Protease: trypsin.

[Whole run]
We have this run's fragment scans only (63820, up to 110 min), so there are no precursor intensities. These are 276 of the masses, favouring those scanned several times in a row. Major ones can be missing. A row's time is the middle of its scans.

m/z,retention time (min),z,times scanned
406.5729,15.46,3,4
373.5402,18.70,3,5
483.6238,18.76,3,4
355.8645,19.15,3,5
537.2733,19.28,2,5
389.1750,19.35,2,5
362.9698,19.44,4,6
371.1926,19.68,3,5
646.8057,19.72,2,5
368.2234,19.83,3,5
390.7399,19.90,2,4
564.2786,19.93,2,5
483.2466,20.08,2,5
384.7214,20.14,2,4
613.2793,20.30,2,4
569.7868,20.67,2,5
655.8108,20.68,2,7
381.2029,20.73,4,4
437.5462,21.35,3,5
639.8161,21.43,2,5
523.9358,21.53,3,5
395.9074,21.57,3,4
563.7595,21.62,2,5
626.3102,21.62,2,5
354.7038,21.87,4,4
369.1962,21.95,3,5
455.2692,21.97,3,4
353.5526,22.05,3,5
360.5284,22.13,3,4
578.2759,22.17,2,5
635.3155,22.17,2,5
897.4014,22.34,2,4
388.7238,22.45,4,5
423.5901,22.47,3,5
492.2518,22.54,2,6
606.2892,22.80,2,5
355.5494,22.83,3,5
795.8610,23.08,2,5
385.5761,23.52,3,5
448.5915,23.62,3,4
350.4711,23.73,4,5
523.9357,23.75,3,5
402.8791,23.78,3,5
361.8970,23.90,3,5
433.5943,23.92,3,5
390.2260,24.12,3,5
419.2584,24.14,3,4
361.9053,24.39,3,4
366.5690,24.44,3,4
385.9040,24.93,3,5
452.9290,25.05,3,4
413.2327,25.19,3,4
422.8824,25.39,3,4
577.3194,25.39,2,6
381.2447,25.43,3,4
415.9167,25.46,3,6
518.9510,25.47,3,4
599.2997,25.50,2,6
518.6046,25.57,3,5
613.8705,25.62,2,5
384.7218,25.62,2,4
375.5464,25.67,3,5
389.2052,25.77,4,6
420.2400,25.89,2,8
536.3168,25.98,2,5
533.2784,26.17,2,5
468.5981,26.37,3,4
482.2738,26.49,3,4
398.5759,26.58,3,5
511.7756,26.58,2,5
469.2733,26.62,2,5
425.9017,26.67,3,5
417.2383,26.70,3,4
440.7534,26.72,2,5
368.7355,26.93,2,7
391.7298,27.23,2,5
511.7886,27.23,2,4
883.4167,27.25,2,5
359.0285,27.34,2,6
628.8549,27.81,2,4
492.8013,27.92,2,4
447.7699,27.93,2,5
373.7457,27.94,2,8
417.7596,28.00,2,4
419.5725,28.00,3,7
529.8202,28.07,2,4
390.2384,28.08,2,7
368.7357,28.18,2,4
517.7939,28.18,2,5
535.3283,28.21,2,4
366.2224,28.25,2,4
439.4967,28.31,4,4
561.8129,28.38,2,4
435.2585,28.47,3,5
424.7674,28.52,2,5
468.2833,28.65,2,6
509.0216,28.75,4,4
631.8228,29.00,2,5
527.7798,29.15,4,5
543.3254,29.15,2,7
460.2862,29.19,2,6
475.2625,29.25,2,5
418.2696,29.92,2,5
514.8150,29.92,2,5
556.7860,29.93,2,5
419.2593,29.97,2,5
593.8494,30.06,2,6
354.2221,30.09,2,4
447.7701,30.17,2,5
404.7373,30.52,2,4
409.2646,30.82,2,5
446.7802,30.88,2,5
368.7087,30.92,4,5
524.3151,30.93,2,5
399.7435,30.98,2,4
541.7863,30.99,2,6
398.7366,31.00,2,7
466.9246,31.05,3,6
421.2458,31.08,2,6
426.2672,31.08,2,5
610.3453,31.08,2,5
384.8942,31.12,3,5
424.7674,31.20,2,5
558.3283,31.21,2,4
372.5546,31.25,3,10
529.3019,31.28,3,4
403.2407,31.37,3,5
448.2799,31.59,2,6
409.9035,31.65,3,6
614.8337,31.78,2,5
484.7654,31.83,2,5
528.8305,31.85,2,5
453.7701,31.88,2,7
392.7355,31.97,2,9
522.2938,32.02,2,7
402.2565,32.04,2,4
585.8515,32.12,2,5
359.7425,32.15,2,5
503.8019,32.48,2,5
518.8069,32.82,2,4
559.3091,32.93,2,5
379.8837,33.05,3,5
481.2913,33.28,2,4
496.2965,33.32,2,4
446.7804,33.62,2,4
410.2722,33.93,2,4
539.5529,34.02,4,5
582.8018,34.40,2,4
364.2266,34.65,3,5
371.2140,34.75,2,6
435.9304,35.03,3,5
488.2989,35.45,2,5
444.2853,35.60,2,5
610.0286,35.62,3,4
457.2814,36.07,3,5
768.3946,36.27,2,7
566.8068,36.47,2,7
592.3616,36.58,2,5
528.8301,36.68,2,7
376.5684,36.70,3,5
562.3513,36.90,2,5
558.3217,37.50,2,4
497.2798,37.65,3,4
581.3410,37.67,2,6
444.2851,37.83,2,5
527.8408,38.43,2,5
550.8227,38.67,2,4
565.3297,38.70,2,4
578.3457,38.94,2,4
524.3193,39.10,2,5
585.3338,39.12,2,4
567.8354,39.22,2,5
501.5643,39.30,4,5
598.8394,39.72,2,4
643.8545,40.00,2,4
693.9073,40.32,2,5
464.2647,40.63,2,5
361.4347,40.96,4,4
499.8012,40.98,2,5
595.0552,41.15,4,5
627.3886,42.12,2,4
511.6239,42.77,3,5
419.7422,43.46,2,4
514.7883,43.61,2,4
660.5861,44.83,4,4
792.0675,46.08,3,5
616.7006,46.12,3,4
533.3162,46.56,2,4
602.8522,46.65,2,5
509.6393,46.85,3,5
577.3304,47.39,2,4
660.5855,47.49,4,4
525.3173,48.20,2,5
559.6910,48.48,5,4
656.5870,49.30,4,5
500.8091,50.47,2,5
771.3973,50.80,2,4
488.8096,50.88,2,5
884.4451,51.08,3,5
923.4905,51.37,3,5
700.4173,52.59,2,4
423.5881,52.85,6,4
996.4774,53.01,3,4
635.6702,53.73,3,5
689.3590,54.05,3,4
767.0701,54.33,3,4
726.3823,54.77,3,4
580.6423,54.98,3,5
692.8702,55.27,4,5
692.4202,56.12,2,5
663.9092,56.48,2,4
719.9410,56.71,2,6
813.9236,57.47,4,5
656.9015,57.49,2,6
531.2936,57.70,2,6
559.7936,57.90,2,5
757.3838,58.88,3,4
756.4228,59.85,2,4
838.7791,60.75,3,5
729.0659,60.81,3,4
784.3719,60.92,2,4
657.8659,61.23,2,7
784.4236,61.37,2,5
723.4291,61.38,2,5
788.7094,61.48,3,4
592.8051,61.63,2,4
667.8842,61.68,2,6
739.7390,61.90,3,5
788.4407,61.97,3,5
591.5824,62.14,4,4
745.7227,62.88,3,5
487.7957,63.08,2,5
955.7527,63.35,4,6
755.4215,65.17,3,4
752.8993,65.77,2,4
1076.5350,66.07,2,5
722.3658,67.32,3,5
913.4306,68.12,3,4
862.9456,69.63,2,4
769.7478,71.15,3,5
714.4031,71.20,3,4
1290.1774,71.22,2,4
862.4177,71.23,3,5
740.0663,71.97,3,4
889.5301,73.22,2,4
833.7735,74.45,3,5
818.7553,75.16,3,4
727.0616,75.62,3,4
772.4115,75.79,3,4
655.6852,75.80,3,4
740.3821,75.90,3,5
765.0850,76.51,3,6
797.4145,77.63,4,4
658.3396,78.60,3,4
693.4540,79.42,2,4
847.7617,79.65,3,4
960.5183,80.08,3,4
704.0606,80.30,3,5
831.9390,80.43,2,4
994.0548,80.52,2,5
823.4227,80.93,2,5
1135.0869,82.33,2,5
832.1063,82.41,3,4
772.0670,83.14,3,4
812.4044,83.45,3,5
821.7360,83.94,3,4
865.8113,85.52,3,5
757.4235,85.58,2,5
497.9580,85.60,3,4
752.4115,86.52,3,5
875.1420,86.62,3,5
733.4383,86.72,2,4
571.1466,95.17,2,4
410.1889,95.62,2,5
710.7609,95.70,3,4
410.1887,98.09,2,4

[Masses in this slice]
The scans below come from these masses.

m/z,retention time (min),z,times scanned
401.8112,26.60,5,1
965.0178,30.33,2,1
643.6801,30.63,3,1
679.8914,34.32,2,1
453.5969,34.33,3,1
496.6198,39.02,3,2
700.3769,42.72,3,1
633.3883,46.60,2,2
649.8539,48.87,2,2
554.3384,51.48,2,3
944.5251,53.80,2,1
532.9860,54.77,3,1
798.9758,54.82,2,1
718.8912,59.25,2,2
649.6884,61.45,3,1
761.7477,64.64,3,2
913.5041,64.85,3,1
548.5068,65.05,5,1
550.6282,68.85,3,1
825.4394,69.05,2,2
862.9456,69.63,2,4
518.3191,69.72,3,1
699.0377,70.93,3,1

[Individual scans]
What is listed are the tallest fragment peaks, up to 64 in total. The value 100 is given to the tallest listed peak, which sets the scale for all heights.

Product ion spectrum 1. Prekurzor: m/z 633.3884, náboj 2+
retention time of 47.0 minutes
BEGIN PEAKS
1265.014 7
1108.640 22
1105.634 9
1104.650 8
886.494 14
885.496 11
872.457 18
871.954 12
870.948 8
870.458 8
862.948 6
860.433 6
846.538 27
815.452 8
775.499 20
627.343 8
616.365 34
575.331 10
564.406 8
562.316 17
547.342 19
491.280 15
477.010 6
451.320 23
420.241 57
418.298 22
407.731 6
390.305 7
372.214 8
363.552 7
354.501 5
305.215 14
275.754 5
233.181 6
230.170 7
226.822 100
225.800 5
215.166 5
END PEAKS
Fragment ions: no ion series assigned
Candidates: unassigned

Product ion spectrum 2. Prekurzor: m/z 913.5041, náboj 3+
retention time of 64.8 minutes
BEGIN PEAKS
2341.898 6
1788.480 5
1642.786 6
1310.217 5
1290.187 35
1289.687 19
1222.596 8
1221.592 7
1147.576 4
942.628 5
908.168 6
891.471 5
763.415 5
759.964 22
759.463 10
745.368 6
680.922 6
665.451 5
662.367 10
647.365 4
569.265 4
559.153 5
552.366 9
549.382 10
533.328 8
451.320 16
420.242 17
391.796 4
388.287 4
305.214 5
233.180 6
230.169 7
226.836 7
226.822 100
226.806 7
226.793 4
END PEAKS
Fragment ions:
451.320,y1 +K(tmtpro)
552.366,y2 +T
665.451,y3 +L
549.382,y4++ +K(tmtpro)
759.463,y8++
420.242,b1 +(tmtpro)-D
533.328,b2 +L
662.367,b3 +E
763.415,b4 +T
891.471,b5 +Q
1221.592,b8 +SQD
305.214,intact tag
1222.596,b8 M+1
Candidates:
#1 (tmtpro)-DLETQSQDGTFDK(tmtpro)LTK(tmtpro) (firm)

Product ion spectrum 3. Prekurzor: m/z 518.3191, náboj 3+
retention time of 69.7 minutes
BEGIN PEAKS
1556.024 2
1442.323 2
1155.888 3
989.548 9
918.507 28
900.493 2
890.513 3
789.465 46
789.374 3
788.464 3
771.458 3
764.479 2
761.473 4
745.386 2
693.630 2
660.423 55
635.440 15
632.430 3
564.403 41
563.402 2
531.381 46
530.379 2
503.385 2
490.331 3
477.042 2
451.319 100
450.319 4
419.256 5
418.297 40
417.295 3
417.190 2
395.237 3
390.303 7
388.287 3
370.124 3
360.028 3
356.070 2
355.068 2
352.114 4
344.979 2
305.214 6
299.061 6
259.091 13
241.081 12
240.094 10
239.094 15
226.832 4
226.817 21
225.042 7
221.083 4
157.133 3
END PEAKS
Fragment ions:
451.319,y1 +K(tmtpro)
564.403,y2 +L
635.440,y3 +A
764.479,y4 +E
418.297,b1 +(tmtpro)-L
531.381,b2 +I
660.423,b3 +E
789.465,b4 +E
918.507,b5 +E
989.548,b6 +A
771.458,b4-H2O
900.493,b5-H2O
390.303,a1
503.385,a2
632.430,a3
761.473,a4
890.513,a5
241.081,internal EE-H2O
259.091,internal EE
305.214,intact tag
Candidates:
#1 (tmtpro)-LIEEEALK(tmtpro) (firm)

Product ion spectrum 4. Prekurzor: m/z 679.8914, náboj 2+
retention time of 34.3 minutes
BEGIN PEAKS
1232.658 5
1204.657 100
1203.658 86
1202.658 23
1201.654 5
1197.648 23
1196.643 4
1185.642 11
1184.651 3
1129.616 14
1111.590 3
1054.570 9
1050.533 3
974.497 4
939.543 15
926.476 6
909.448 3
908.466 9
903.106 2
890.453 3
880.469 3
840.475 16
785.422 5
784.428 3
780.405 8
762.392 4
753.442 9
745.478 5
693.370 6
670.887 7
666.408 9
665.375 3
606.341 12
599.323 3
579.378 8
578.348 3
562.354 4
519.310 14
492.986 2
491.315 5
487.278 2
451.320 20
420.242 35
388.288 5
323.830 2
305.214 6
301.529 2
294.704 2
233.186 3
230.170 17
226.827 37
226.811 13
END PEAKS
Fragment ions:
451.320,y1 +K(tmtpro)
579.378,y2 +Q
666.408,y3 +S
753.442,y4 +S
840.475,y5 +S
939.543,y6 +V
420.242,b1 +(tmtpro)-D
519.310,b2 +V
606.341,b3 +S
693.370,b4 +S
780.405,b5 +S
908.466,b6 +Q
562.354,y2-NH3
762.392,b5-H2O
890.453,b6-H2O
491.315,a2
578.348,a3
665.375,a4
880.469,a6
670.887,precursor-H2O++
305.214,intact tag
Candidates:
#1 (tmtpro)-DVSSSQK(tmtpro) (firm)

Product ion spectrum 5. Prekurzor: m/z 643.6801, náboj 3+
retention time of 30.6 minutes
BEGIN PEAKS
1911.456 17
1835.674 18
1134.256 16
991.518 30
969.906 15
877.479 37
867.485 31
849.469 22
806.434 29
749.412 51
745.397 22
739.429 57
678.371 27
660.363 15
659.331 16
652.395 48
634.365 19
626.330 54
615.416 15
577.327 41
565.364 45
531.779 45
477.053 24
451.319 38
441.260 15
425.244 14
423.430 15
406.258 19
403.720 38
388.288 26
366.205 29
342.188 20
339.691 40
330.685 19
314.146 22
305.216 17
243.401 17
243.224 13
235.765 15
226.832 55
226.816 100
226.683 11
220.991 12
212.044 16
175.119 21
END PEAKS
Fragment ions:
451.319,y1 +K(tmtpro)
565.364,y2 +N
652.395,y3 +S
739.429,y4 +S
867.485,y5 +Q
626.330,y10++
406.258,b1 +(tmtpro)-T
577.327,b3 +GN
678.371,b4 +T
749.412,b5 +A
806.434,b6 +G
877.479,b7 +A
991.518,b8 +N
849.469,y5-H2O
425.244,y5-H2O++
660.363,b4-H2O
314.146,internal NAQ
305.216,intact tag
Candidates:
#1 (tmtpro)-TGNTAGANAQSSNK(tmtpro) (firm)

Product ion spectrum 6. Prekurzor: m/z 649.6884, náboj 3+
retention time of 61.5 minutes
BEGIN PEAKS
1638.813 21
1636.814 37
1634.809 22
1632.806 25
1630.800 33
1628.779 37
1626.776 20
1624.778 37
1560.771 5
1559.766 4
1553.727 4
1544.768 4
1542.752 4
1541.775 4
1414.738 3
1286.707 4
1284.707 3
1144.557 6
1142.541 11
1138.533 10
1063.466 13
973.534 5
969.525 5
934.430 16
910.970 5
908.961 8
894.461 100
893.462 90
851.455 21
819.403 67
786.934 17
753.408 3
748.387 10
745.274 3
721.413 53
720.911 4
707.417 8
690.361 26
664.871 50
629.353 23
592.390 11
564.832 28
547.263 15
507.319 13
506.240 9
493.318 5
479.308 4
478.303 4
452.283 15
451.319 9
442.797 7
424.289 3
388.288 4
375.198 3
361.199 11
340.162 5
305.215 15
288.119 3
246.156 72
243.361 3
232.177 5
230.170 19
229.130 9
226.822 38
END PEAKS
Fragment ions:
246.156,y2 +AR
375.198,y3 +E
506.240,y4 +M
690.361,y6 +AL
819.403,y7 +E
934.430,y8 +D
1063.466,y9 +E
748.387,y10++ +K(tmtpro)
452.283,b1 +(tmtpro)-F
442.797,b2++ +K(tmtpro)
507.319,b3++ +E
564.832,b4++ +D
629.353,b5++ +E
664.871,b6++ +A
721.413,b7++ +L
786.934,b8++ +M
851.455,b9++ +E
229.130,y2-NH3
424.289,a1
305.215,intact tag
Candidates:
#1 (tmtpro)-FK(tmtpro)EDEALMEAR (firm)

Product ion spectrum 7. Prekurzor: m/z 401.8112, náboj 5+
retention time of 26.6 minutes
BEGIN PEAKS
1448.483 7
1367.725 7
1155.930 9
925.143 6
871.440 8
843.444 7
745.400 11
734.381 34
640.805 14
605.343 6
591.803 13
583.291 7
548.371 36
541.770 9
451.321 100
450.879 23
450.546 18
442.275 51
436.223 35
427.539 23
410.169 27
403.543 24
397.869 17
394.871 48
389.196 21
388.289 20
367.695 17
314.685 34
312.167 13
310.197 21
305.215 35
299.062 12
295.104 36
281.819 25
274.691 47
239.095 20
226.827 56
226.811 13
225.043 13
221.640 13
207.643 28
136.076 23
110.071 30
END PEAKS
Fragment ions:
451.321,y1 +K(tmtpro)
548.371,y2 +P
274.691,y2++
442.275,b1 +(tmtpro)-H
221.640,b1++
605.343,b2 +Y
734.381,b3 +E
367.695,b3++
871.440,b4 +H
436.223,b4++
541.770,b6++ +PN
843.444,a4
110.071,immonium H
136.076,immonium Y
305.215,intact tag
Candidates:
#1 (tmtpro)-HYEHPNEDMPK(tmtpro) (good)

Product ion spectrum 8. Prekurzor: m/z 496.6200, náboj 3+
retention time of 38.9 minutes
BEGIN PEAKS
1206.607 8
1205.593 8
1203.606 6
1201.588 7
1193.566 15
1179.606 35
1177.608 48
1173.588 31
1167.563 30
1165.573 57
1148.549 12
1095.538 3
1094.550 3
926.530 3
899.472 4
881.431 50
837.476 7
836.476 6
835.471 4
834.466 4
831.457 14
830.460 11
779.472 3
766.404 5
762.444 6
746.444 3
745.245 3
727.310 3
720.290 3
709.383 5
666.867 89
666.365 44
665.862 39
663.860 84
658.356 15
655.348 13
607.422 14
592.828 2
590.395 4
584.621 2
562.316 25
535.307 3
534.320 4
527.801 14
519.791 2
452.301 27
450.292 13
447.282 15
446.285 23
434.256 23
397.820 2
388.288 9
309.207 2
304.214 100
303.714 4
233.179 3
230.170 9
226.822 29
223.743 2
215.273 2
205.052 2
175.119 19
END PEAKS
Fragment ions:
175.119,y1 +R
607.422,y2 +K(tmtpro)
304.214,y2++
779.472,y4 +GD
926.530,y5 +F
527.801,y6++ +Q
434.256,b1 +(tmtpro)-E
562.316,b2 +Q
709.383,b3 +F
766.404,b4 +G
881.431,b5 +D
590.395,y2-NH3
762.444,y4-NH3
534.320,a2
Candidates:
#1 (tmtpro)-EQFGDK(tmtpro)R (firm)

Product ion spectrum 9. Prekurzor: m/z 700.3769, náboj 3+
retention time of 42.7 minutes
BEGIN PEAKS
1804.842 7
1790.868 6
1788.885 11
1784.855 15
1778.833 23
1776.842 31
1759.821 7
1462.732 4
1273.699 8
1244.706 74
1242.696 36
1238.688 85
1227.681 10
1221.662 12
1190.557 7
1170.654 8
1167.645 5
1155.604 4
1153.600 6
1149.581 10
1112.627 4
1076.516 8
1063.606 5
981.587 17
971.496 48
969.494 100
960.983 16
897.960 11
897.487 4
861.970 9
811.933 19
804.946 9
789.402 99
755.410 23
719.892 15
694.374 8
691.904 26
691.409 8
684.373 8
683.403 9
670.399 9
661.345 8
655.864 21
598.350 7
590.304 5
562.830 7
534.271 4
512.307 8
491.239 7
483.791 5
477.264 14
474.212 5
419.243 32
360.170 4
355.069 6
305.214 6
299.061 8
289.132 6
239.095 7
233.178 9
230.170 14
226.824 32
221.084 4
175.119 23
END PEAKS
Fragment ions:
175.119,y1 +R
491.239,y4 +NAM
590.304,y5 +V
661.345,y6 +A
789.402,y8 +GA
1076.516,y11 +TAD
1190.557,y12 +N
811.933,y13++ +K(tmtpro)
477.264,b2 +(tmtpro)-GD
512.307,b4++ +K(tmtpro)N
562.830,b5++ +T
598.350,b6++ +A
655.864,b7++ +D
684.373,b8++ +G
719.892,b9++ +A
755.410,b10++ +A
804.946,b11++ +V
861.970,b12++ +N
897.487,b13++ +A
289.132,y2-NH3
360.170,y3-NH3
474.212,y4-NH3
694.374,precursor-H2O+++
305.214,intact tag
Candidates:
#1 (tmtpro)-GDK(tmtpro)NTADGAAVNAMR (firm)

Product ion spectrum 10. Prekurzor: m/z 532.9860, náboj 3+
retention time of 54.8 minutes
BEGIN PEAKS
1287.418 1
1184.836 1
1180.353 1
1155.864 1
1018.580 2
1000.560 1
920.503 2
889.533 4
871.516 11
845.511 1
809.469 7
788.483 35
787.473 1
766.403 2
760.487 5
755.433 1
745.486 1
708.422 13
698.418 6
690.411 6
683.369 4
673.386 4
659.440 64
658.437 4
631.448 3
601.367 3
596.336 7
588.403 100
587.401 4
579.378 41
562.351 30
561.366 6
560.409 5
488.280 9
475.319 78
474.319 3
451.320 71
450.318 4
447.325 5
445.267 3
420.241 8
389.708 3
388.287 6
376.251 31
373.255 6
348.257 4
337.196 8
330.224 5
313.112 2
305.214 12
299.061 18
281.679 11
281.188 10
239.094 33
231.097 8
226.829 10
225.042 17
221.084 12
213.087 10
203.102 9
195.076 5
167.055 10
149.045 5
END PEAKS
Fragment ions:
451.320,y1 +K(tmtpro)
579.378,y2 +Q
708.422,y3 +E
809.469,y4 +T
376.251,b1 +(tmtpro)-A
475.319,b2 +V
588.403,b3 +L
659.440,b4 +A
788.483,b5 +E
889.533,b6 +T
1018.580,b7 +E
561.366,y2-H2O
562.351,y2-NH3
281.679,y2-NH3++
690.411,y3-H2O
920.503,y5-H2O
871.516,b6-H2O
1000.560,b7-H2O
348.257,a1
447.325,a2
560.409,a3
631.448,a4
760.487,a5
203.102,internal ET-CO
213.087,internal ET-H2O
231.097,internal ET
305.214,intact tag
Candidates:
#1 (tmtpro)-AVLAETEQK(tmtpro) (firm)

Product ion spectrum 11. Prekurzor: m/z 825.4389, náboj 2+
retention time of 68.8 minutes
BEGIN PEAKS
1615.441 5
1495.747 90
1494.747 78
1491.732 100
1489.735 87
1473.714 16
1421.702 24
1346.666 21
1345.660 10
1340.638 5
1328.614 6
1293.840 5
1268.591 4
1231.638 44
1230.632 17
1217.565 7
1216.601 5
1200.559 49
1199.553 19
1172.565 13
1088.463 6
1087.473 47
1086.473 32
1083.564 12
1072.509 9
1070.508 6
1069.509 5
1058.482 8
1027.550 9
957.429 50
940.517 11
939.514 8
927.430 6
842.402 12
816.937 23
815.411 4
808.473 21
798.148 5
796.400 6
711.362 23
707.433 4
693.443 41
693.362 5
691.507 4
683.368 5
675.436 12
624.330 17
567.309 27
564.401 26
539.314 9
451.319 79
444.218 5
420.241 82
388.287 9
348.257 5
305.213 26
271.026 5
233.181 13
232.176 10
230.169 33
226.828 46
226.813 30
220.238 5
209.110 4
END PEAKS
Fragment ions:
451.319,y1 +K(tmtpro)
564.401,y2 +L
693.443,y3 +E
808.473,y4 +D
939.514,y5 +M
1083.564,y7 +GS
1230.632,y8 +F
420.241,b1 +(tmtpro)-D
567.309,b2 +F
624.330,b3 +G
711.362,b4 +S
842.402,b5 +M
957.429,b6 +D
1086.473,b7 +E
1199.553,b8 +L
675.436,y3-H2O
539.314,a2
683.368,a4
1058.482,a7
305.213,intact tag
Candidates:
#1 (tmtpro)-DFGSMDELK(tmtpro) (firm)

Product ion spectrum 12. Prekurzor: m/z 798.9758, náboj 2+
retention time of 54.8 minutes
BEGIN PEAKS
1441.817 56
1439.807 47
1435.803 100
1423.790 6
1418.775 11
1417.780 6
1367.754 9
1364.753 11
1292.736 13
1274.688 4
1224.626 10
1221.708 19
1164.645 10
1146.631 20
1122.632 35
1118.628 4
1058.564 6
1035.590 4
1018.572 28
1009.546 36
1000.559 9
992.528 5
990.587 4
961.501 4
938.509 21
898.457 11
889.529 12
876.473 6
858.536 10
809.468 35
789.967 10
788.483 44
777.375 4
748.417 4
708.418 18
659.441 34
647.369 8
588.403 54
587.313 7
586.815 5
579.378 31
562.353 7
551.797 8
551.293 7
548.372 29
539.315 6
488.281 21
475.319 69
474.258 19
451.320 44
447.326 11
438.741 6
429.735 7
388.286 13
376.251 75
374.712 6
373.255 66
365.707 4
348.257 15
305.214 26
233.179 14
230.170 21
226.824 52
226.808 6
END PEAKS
Same neutral mass as scan 10, in a different charge state and at about the same time. Recurring here: scan 10's b4, b5, b6, b7, y1, y2, y3 and y4.
Fragment ions:
451.320,y1 +K(tmtpro)
579.378,y2 +Q
708.418,y3 +E
809.468,y4 +T
938.509,y5 +E
1009.546,y6 +A
1122.632,y7 +L
1221.708,y8 +V
376.251,b1 +(tmtpro)-A
475.319,b2 +V
588.403,b3 +L
659.441,b4 +A
788.483,b5 +E
889.529,b6 +T
1018.572,b7 +E
1146.631,b8 +Q
562.353,y2-NH3
992.528,y6-NH3
1000.559,b7-H2O
348.257,a1
447.326,a2
789.967,precursor-H2O++
305.214,intact tag
Candidates:
#1 (tmtpro)-AVLAETEQK(tmtpro) (firm)

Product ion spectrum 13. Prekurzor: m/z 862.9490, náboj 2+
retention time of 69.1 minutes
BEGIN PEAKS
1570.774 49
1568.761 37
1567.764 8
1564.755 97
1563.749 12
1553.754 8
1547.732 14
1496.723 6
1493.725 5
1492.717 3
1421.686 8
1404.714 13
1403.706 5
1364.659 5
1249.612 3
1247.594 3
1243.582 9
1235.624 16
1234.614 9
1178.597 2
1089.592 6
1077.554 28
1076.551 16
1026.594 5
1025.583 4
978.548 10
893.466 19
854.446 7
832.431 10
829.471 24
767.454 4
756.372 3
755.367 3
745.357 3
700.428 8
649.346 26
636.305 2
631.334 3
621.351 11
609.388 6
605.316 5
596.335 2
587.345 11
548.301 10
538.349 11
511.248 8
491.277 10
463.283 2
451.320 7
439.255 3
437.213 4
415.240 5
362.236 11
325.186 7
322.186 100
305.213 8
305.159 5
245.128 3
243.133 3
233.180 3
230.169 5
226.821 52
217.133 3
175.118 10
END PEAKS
Fragment ions:
175.118,y1 +R
322.186,y2 +F
437.213,y3 +D
636.305,y5 +QA
832.431,y7 +PV
1076.551,y9 +PF
1234.614,y11 +GT
362.236,b1 +(tmtpro)-G
491.277,b2 +E
548.301,b3 +G
649.346,b4 +T
893.466,b6 +PF
1089.592,b8 +PV
1403.706,b11 +QAD
305.159,y2-NH3
631.334,b4-H2O
463.283,a2
621.351,a4
325.186,internal PVQ
511.248,internal PVQAD
305.213,intact tag
Candidates:
#1 (tmtpro)-GEGTPFPVQADFR (firm)
Likely co-fragmented peptide: (tmtpro)-GPQIEPVLENVQPNSAASK(tmtpro) [z=3] - y1 451.320, y2 538.349, b3 587.345, y3 609.388, b4 700.428, y5 767.454, b5 829.471, y7 978.548

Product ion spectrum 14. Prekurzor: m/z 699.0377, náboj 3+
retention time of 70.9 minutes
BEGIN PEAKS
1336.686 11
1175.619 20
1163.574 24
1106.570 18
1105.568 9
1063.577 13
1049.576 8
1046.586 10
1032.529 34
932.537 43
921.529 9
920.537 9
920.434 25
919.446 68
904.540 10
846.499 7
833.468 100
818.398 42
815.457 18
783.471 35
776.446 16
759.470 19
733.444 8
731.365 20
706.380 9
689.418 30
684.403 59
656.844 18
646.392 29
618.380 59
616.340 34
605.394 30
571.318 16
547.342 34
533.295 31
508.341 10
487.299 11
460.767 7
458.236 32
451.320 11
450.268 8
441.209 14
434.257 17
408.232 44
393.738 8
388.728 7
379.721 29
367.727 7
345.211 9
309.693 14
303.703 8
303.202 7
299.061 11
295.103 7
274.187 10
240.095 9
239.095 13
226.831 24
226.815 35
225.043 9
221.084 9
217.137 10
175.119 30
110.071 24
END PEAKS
Fragment ions:
175.119,y1 +R
274.187,y2 +V
487.299,y4 +NV
616.340,y5 +E
731.365,y6 +D
818.398,y7 +S
919.446,y8 +T
1032.529,y9 +L
1163.574,y10 +M
434.257,b1 +(tmtpro)-E
547.342,b2 +L
618.380,b3 +A
689.418,b4 +A
776.446,b5 +S
833.468,b6 +G
932.537,b7 +V
1063.577,b8 +M
815.457,b6-H2O
904.540,a7
Candidates:
#1 (tmtpro)-ELAASGVMLTSDENVVR (firm)

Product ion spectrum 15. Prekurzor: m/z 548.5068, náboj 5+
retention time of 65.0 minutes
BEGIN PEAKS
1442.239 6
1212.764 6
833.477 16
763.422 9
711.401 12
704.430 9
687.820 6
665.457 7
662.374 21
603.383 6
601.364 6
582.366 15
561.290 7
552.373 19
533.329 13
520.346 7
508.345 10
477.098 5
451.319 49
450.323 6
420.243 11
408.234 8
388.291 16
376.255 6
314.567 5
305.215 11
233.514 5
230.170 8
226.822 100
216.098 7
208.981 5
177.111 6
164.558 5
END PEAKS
The same neutral mass as scan 2, at another charge and at about the same time. Recurring here: that scan's b1, b2, b3, b4, y1, y2 and y3.
Fragment ions:
451.319,y1 +K(tmtpro)
552.373,y2 +T
665.457,y3 +L
420.243,b1 +(tmtpro)-D
533.329,b2 +L
662.374,b3 +E
763.422,b4 +T
305.215,intact tag
Candidates:
#1 (tmtpro)-DLETQSQDGTFDK(tmtpro)LTK(tmtpro) (firm)

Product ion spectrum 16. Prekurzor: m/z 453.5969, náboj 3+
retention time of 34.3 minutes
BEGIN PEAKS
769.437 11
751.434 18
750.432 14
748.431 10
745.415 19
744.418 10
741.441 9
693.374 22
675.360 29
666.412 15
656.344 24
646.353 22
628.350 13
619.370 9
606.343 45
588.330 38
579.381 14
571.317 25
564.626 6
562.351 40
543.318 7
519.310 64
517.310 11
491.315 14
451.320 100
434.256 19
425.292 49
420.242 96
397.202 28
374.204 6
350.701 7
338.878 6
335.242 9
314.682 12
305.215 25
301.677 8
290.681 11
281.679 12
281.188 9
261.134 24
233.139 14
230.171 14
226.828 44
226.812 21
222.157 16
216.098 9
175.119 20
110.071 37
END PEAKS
The same neutral mass as scan 4, in a different charge state and at about the same time. Recurring here: that scan's b1, b2, b3, b4, y1, y2 and y3.
Fragment ions:
451.320,y1 +K(tmtpro)
579.381,y2 +Q
666.412,y3 +S
420.242,b1 +(tmtpro)-D
519.310,b2 +V
606.343,b3 +S
693.374,b4 +S
562.351,y2-NH3
281.679,y2-NH3++
588.330,b3-H2O
675.360,b4-H2O
491.315,a2
216.098,internal SQ
305.215,intact tag
Candidates:
#1 (tmtpro)-DVSSSQK(tmtpro) (firm)

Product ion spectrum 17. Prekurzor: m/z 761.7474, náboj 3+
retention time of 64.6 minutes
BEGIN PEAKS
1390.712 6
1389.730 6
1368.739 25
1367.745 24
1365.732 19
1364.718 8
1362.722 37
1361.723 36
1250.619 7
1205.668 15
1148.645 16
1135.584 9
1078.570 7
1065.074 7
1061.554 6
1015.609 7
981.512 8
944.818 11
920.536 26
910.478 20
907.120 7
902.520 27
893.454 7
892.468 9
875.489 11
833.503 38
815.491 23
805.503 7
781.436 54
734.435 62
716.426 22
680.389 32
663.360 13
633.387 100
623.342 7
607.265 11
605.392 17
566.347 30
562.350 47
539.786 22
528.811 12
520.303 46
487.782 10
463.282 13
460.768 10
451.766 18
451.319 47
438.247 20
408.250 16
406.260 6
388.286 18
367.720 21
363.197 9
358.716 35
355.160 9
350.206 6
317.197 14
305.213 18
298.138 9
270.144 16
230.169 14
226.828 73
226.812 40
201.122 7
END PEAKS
Fragment ions:
451.319,y1 +K(tmtpro)
566.347,y2 +D
680.389,y3 +N
781.436,y4 +T
910.478,y5 +E
981.512,y6 +A
1078.570,y7 +P
539.786,y7++
1135.584,y8 +G
1250.619,y9 +D
406.260,b1 +(tmtpro)-T
520.303,b2 +N
633.387,b3 +I
734.435,b4 +T
833.503,b5 +V
920.536,b6 +S
1148.645,b8 +LD
1205.668,b9 +G
663.360,y3-NH3
892.468,y5-H2O
893.454,y5-NH3
716.426,b4-H2O
815.491,b5-H2O
902.520,b6-H2O
1015.609,b7-H2O
605.392,a3
805.503,a5
201.122,internal TV
298.138,internal PAE
355.160,internal GPAE
305.213,intact tag
Candidates:
#1 (tmtpro)-TNITVSLDGPAETNDK(tmtpro) (firm)

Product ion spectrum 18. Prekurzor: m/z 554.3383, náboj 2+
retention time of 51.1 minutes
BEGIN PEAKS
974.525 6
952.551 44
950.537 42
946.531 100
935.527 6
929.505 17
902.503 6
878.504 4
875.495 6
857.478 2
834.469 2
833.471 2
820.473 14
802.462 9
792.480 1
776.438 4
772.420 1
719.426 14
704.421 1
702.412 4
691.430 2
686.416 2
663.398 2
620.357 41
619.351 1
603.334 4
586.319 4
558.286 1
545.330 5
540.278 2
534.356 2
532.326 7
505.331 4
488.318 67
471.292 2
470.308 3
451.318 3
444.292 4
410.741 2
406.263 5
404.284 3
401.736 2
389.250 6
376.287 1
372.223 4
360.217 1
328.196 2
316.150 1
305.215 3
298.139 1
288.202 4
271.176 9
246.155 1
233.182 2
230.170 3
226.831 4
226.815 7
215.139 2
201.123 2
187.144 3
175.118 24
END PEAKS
Fragment ions:
175.118,y1 +R
288.202,y2 +I
389.250,y3 +T
488.318,y4 +V
702.412,y6 +VD
406.263,b1 +(tmtpro)-T
505.331,b2 +V
620.357,b3 +D
719.426,b4 +V
820.473,b5 +T
271.176,y2-NH3
372.223,y3-NH3
470.308,y4-H2O
471.292,y4-NH3
586.319,y5-NH3
802.462,b5-H2O
691.430,a4
792.480,a5
545.330,precursor-H2O++
187.144,internal TI-CO
201.123,internal VT
215.139,internal TI
298.139,internal DVT-H2O
316.150,internal DVT
305.215,intact tag
Candidates:
#1 (tmtpro)-TVDVTIR (firm)

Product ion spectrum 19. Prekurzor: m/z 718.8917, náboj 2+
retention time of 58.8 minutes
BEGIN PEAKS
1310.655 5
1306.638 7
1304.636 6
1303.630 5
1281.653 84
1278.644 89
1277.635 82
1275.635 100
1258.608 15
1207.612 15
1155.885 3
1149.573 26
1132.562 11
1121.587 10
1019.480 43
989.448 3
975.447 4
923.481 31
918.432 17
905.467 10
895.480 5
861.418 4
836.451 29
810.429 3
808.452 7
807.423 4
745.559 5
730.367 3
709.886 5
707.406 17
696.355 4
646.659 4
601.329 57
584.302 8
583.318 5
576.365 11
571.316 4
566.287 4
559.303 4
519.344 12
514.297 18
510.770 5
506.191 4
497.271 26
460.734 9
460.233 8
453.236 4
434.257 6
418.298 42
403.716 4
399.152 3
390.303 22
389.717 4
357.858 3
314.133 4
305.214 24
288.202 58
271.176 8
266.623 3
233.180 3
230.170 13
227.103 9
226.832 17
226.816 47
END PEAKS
Fragment ions:
288.202,y2 +IR
514.297,y4 +PE
601.329,y5 +S
730.367,y6 +E
861.418,y7 +M
918.432,y8 +G
1019.480,y9 +T
418.298,b1 +(tmtpro)-I
519.344,b2 +T
576.365,b3 +G
707.406,b4 +M
836.451,b5 +E
923.481,b6 +S
1149.573,b8 +PE
271.176,y2-NH3
497.271,y4-NH3
583.318,y5-H2O
584.302,y5-NH3
905.467,b6-H2O
390.303,a1
808.452,a5
895.480,a6
1121.587,a8
709.886,precursor-H2O++
227.103,internal PE
314.133,internal ESP
305.214,intact tag
Candidates:
#1 (tmtpro)-ITGMESPEIR (firm)

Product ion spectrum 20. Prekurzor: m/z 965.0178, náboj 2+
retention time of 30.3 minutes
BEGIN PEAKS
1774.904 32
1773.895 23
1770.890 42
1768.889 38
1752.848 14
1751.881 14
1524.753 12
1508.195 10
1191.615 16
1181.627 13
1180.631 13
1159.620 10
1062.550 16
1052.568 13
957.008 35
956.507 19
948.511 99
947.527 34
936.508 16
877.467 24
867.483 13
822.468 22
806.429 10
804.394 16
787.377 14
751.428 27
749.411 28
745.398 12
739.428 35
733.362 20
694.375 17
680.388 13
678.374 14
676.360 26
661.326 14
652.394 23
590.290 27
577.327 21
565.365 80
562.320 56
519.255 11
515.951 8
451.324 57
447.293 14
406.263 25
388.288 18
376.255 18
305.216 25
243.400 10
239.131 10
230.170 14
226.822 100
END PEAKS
The same neutral mass as scan 5, in a different charge state and at about the same time. Shared peaks include that scan's b5, b6, b7, y1, y2, y3, y4 and y5.
Fragment ions:
451.324,y1 +K(tmtpro)
565.365,y2 +N
652.394,y3 +S
739.428,y4 +S
867.483,y5 +Q
1052.568,y7 +NA
1180.631,y9 +GA
406.263,b1 +(tmtpro)-T
577.327,b3 +GN
678.374,b4 +T
749.411,b5 +A
806.429,b6 +G
877.467,b7 +A
1062.550,b9 +NA
956.507,precursor-NH3++
305.216,intact tag
957.008,precursor-NH3++ M+1
1181.627,y9 M+1
Candidates:
#1 (tmtpro)-TGNTAGANAQSSNK(tmtpro) (firm)

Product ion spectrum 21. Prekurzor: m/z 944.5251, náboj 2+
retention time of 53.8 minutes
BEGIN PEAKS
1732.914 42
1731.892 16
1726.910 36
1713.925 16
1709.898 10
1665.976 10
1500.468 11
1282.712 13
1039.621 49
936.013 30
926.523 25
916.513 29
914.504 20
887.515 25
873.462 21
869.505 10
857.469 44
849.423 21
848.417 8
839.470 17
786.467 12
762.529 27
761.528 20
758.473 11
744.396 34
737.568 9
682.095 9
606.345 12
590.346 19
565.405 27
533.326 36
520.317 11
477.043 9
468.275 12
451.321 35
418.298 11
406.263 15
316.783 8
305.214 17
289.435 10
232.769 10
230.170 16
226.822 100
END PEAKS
Fragment ions:
926.523,y5
1039.621,y6 +L
520.317,y6++
1282.712,y9 +AGD
406.263,b1 +(tmtpro)-T
606.345,b3 +AE
849.423,b6 +AGD
1713.925,b11
857.469,b11++
936.013,precursor-NH3++
305.214,intact tag
Candidates:
#1 (tmtpro)-TAEAGDLK(tmtpro)GFDR (good)

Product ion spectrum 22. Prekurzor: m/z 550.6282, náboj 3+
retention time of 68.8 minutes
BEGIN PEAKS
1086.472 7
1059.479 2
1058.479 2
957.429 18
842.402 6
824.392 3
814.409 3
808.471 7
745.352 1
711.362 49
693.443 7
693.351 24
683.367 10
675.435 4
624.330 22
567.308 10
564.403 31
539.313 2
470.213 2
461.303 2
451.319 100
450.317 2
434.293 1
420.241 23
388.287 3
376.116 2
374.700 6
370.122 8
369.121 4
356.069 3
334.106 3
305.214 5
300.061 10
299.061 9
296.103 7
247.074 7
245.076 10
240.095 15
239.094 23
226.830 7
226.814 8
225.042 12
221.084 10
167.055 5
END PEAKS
Same neutral mass as scan 11, in a different charge state and at about the same time. The peaks in common include scan 11's b4, b5, b6, b7, y1, y2, y3 and y4.
Fragment ions:
451.319,y1 +K(tmtpro)
564.403,y2 +L
693.443,y3 +E
808.471,y4 +D
420.241,b1 +(tmtpro)-D
567.308,b2 +F
624.330,b3 +G
711.362,b4 +S
842.402,b5 +M
957.429,b6 +D
1086.472,b7 +E
434.293,y1-NH3
675.435,y3-H2O
693.351,b4-H2O
824.392,b5-H2O
539.313,a2
683.367,a4
814.409,a5
1058.479,a7
245.076,internal DE
247.074,internal MD
334.106,internal SMD
376.116,internal MDE
305.214,intact tag
1059.479,a7 M+1
Candidates:
#1 (tmtpro)-DFGSMDELK(tmtpro) (firm)

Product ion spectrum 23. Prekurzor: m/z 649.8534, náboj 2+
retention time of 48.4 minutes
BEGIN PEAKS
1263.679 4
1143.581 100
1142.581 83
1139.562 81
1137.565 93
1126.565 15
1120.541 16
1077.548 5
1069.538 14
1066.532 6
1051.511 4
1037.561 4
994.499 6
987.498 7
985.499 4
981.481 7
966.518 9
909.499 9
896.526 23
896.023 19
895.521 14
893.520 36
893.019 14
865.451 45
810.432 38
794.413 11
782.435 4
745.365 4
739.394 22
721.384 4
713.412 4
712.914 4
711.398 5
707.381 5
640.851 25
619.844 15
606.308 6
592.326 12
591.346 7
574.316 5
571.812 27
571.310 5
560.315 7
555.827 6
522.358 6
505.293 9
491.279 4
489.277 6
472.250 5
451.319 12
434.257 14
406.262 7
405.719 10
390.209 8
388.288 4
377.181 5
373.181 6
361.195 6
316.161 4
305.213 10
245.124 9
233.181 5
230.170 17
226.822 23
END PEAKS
Fragment ions:
390.209,y4
489.277,y5 +V
560.315,y6 +A
707.381,y7 +F
794.413,y8 +S
865.451,y9 +A
434.257,b1 +(tmtpro)-E
505.293,b2 +A
592.326,b3 +S
739.394,b4 +F
810.432,b5 +A
909.499,b6 +V
966.518,b7 +G
1037.561,b8 +A
245.124,y2-NH3
316.161,y3-NH3
373.181,y4-NH3
472.250,y5-NH3
574.316,b3-H2O
721.384,b4-H2O
406.262,a1
711.398,a4
782.435,a5
640.851,precursor-H2O++
377.181,internal ASFA
305.213,intact tag
Candidates:
#1 (tmtpro)-EASFAVGASR (firm)

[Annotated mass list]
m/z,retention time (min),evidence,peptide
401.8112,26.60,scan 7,(tmtpro)-HYEHPNEDMPK(tmtpro)
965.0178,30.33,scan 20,(tmtpro)-TGNTAGANAQSSNK(tmtpro)
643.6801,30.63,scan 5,(tmtpro)-TGNTAGANAQSSNK(tmtpro)
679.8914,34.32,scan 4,(tmtpro)-DVSSSQK(tmtpro)
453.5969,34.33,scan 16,(tmtpro)-DVSSSQK(tmtpro)
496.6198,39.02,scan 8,(tmtpro)-EQFGDK(tmtpro)R
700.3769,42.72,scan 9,(tmtpro)-GDK(tmtpro)NTADGAAVNAMR
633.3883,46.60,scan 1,no label
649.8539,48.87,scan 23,(tmtpro)-EASFAVGASR
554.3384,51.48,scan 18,(tmtpro)-TVDVTIR
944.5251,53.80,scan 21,(tmtpro)-TAEAGDLK(tmtpro)GFDR
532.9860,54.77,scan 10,(tmtpro)-AVLAETEQK(tmtpro)
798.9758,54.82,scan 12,(tmtpro)-AVLAETEQK(tmtpro)
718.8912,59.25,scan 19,(tmtpro)-ITGMESPEIR
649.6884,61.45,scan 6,(tmtpro)-FK(tmtpro)EDEALMEAR
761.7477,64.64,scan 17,(tmtpro)-TNITVSLDGPAETNDK(tmtpro)
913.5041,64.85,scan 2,(tmtpro)-DLETQSQDGTFDK(tmtpro)LTK(tmtpro)
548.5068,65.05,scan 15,(tmtpro)-DLETQSQDGTFDK(tmtpro)LTK(tmtpro)
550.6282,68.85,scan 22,(tmtpro)-DFGSMDELK(tmtpro)
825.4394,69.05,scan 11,(tmtpro)-DFGSMDELK(tmtpro)
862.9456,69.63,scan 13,(tmtpro)-GEGTPFPVQADFR
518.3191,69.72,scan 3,(tmtpro)-LIEEEALK(tmtpro)
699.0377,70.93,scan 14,(tmtpro)-ELAASGVMLTSDENVVR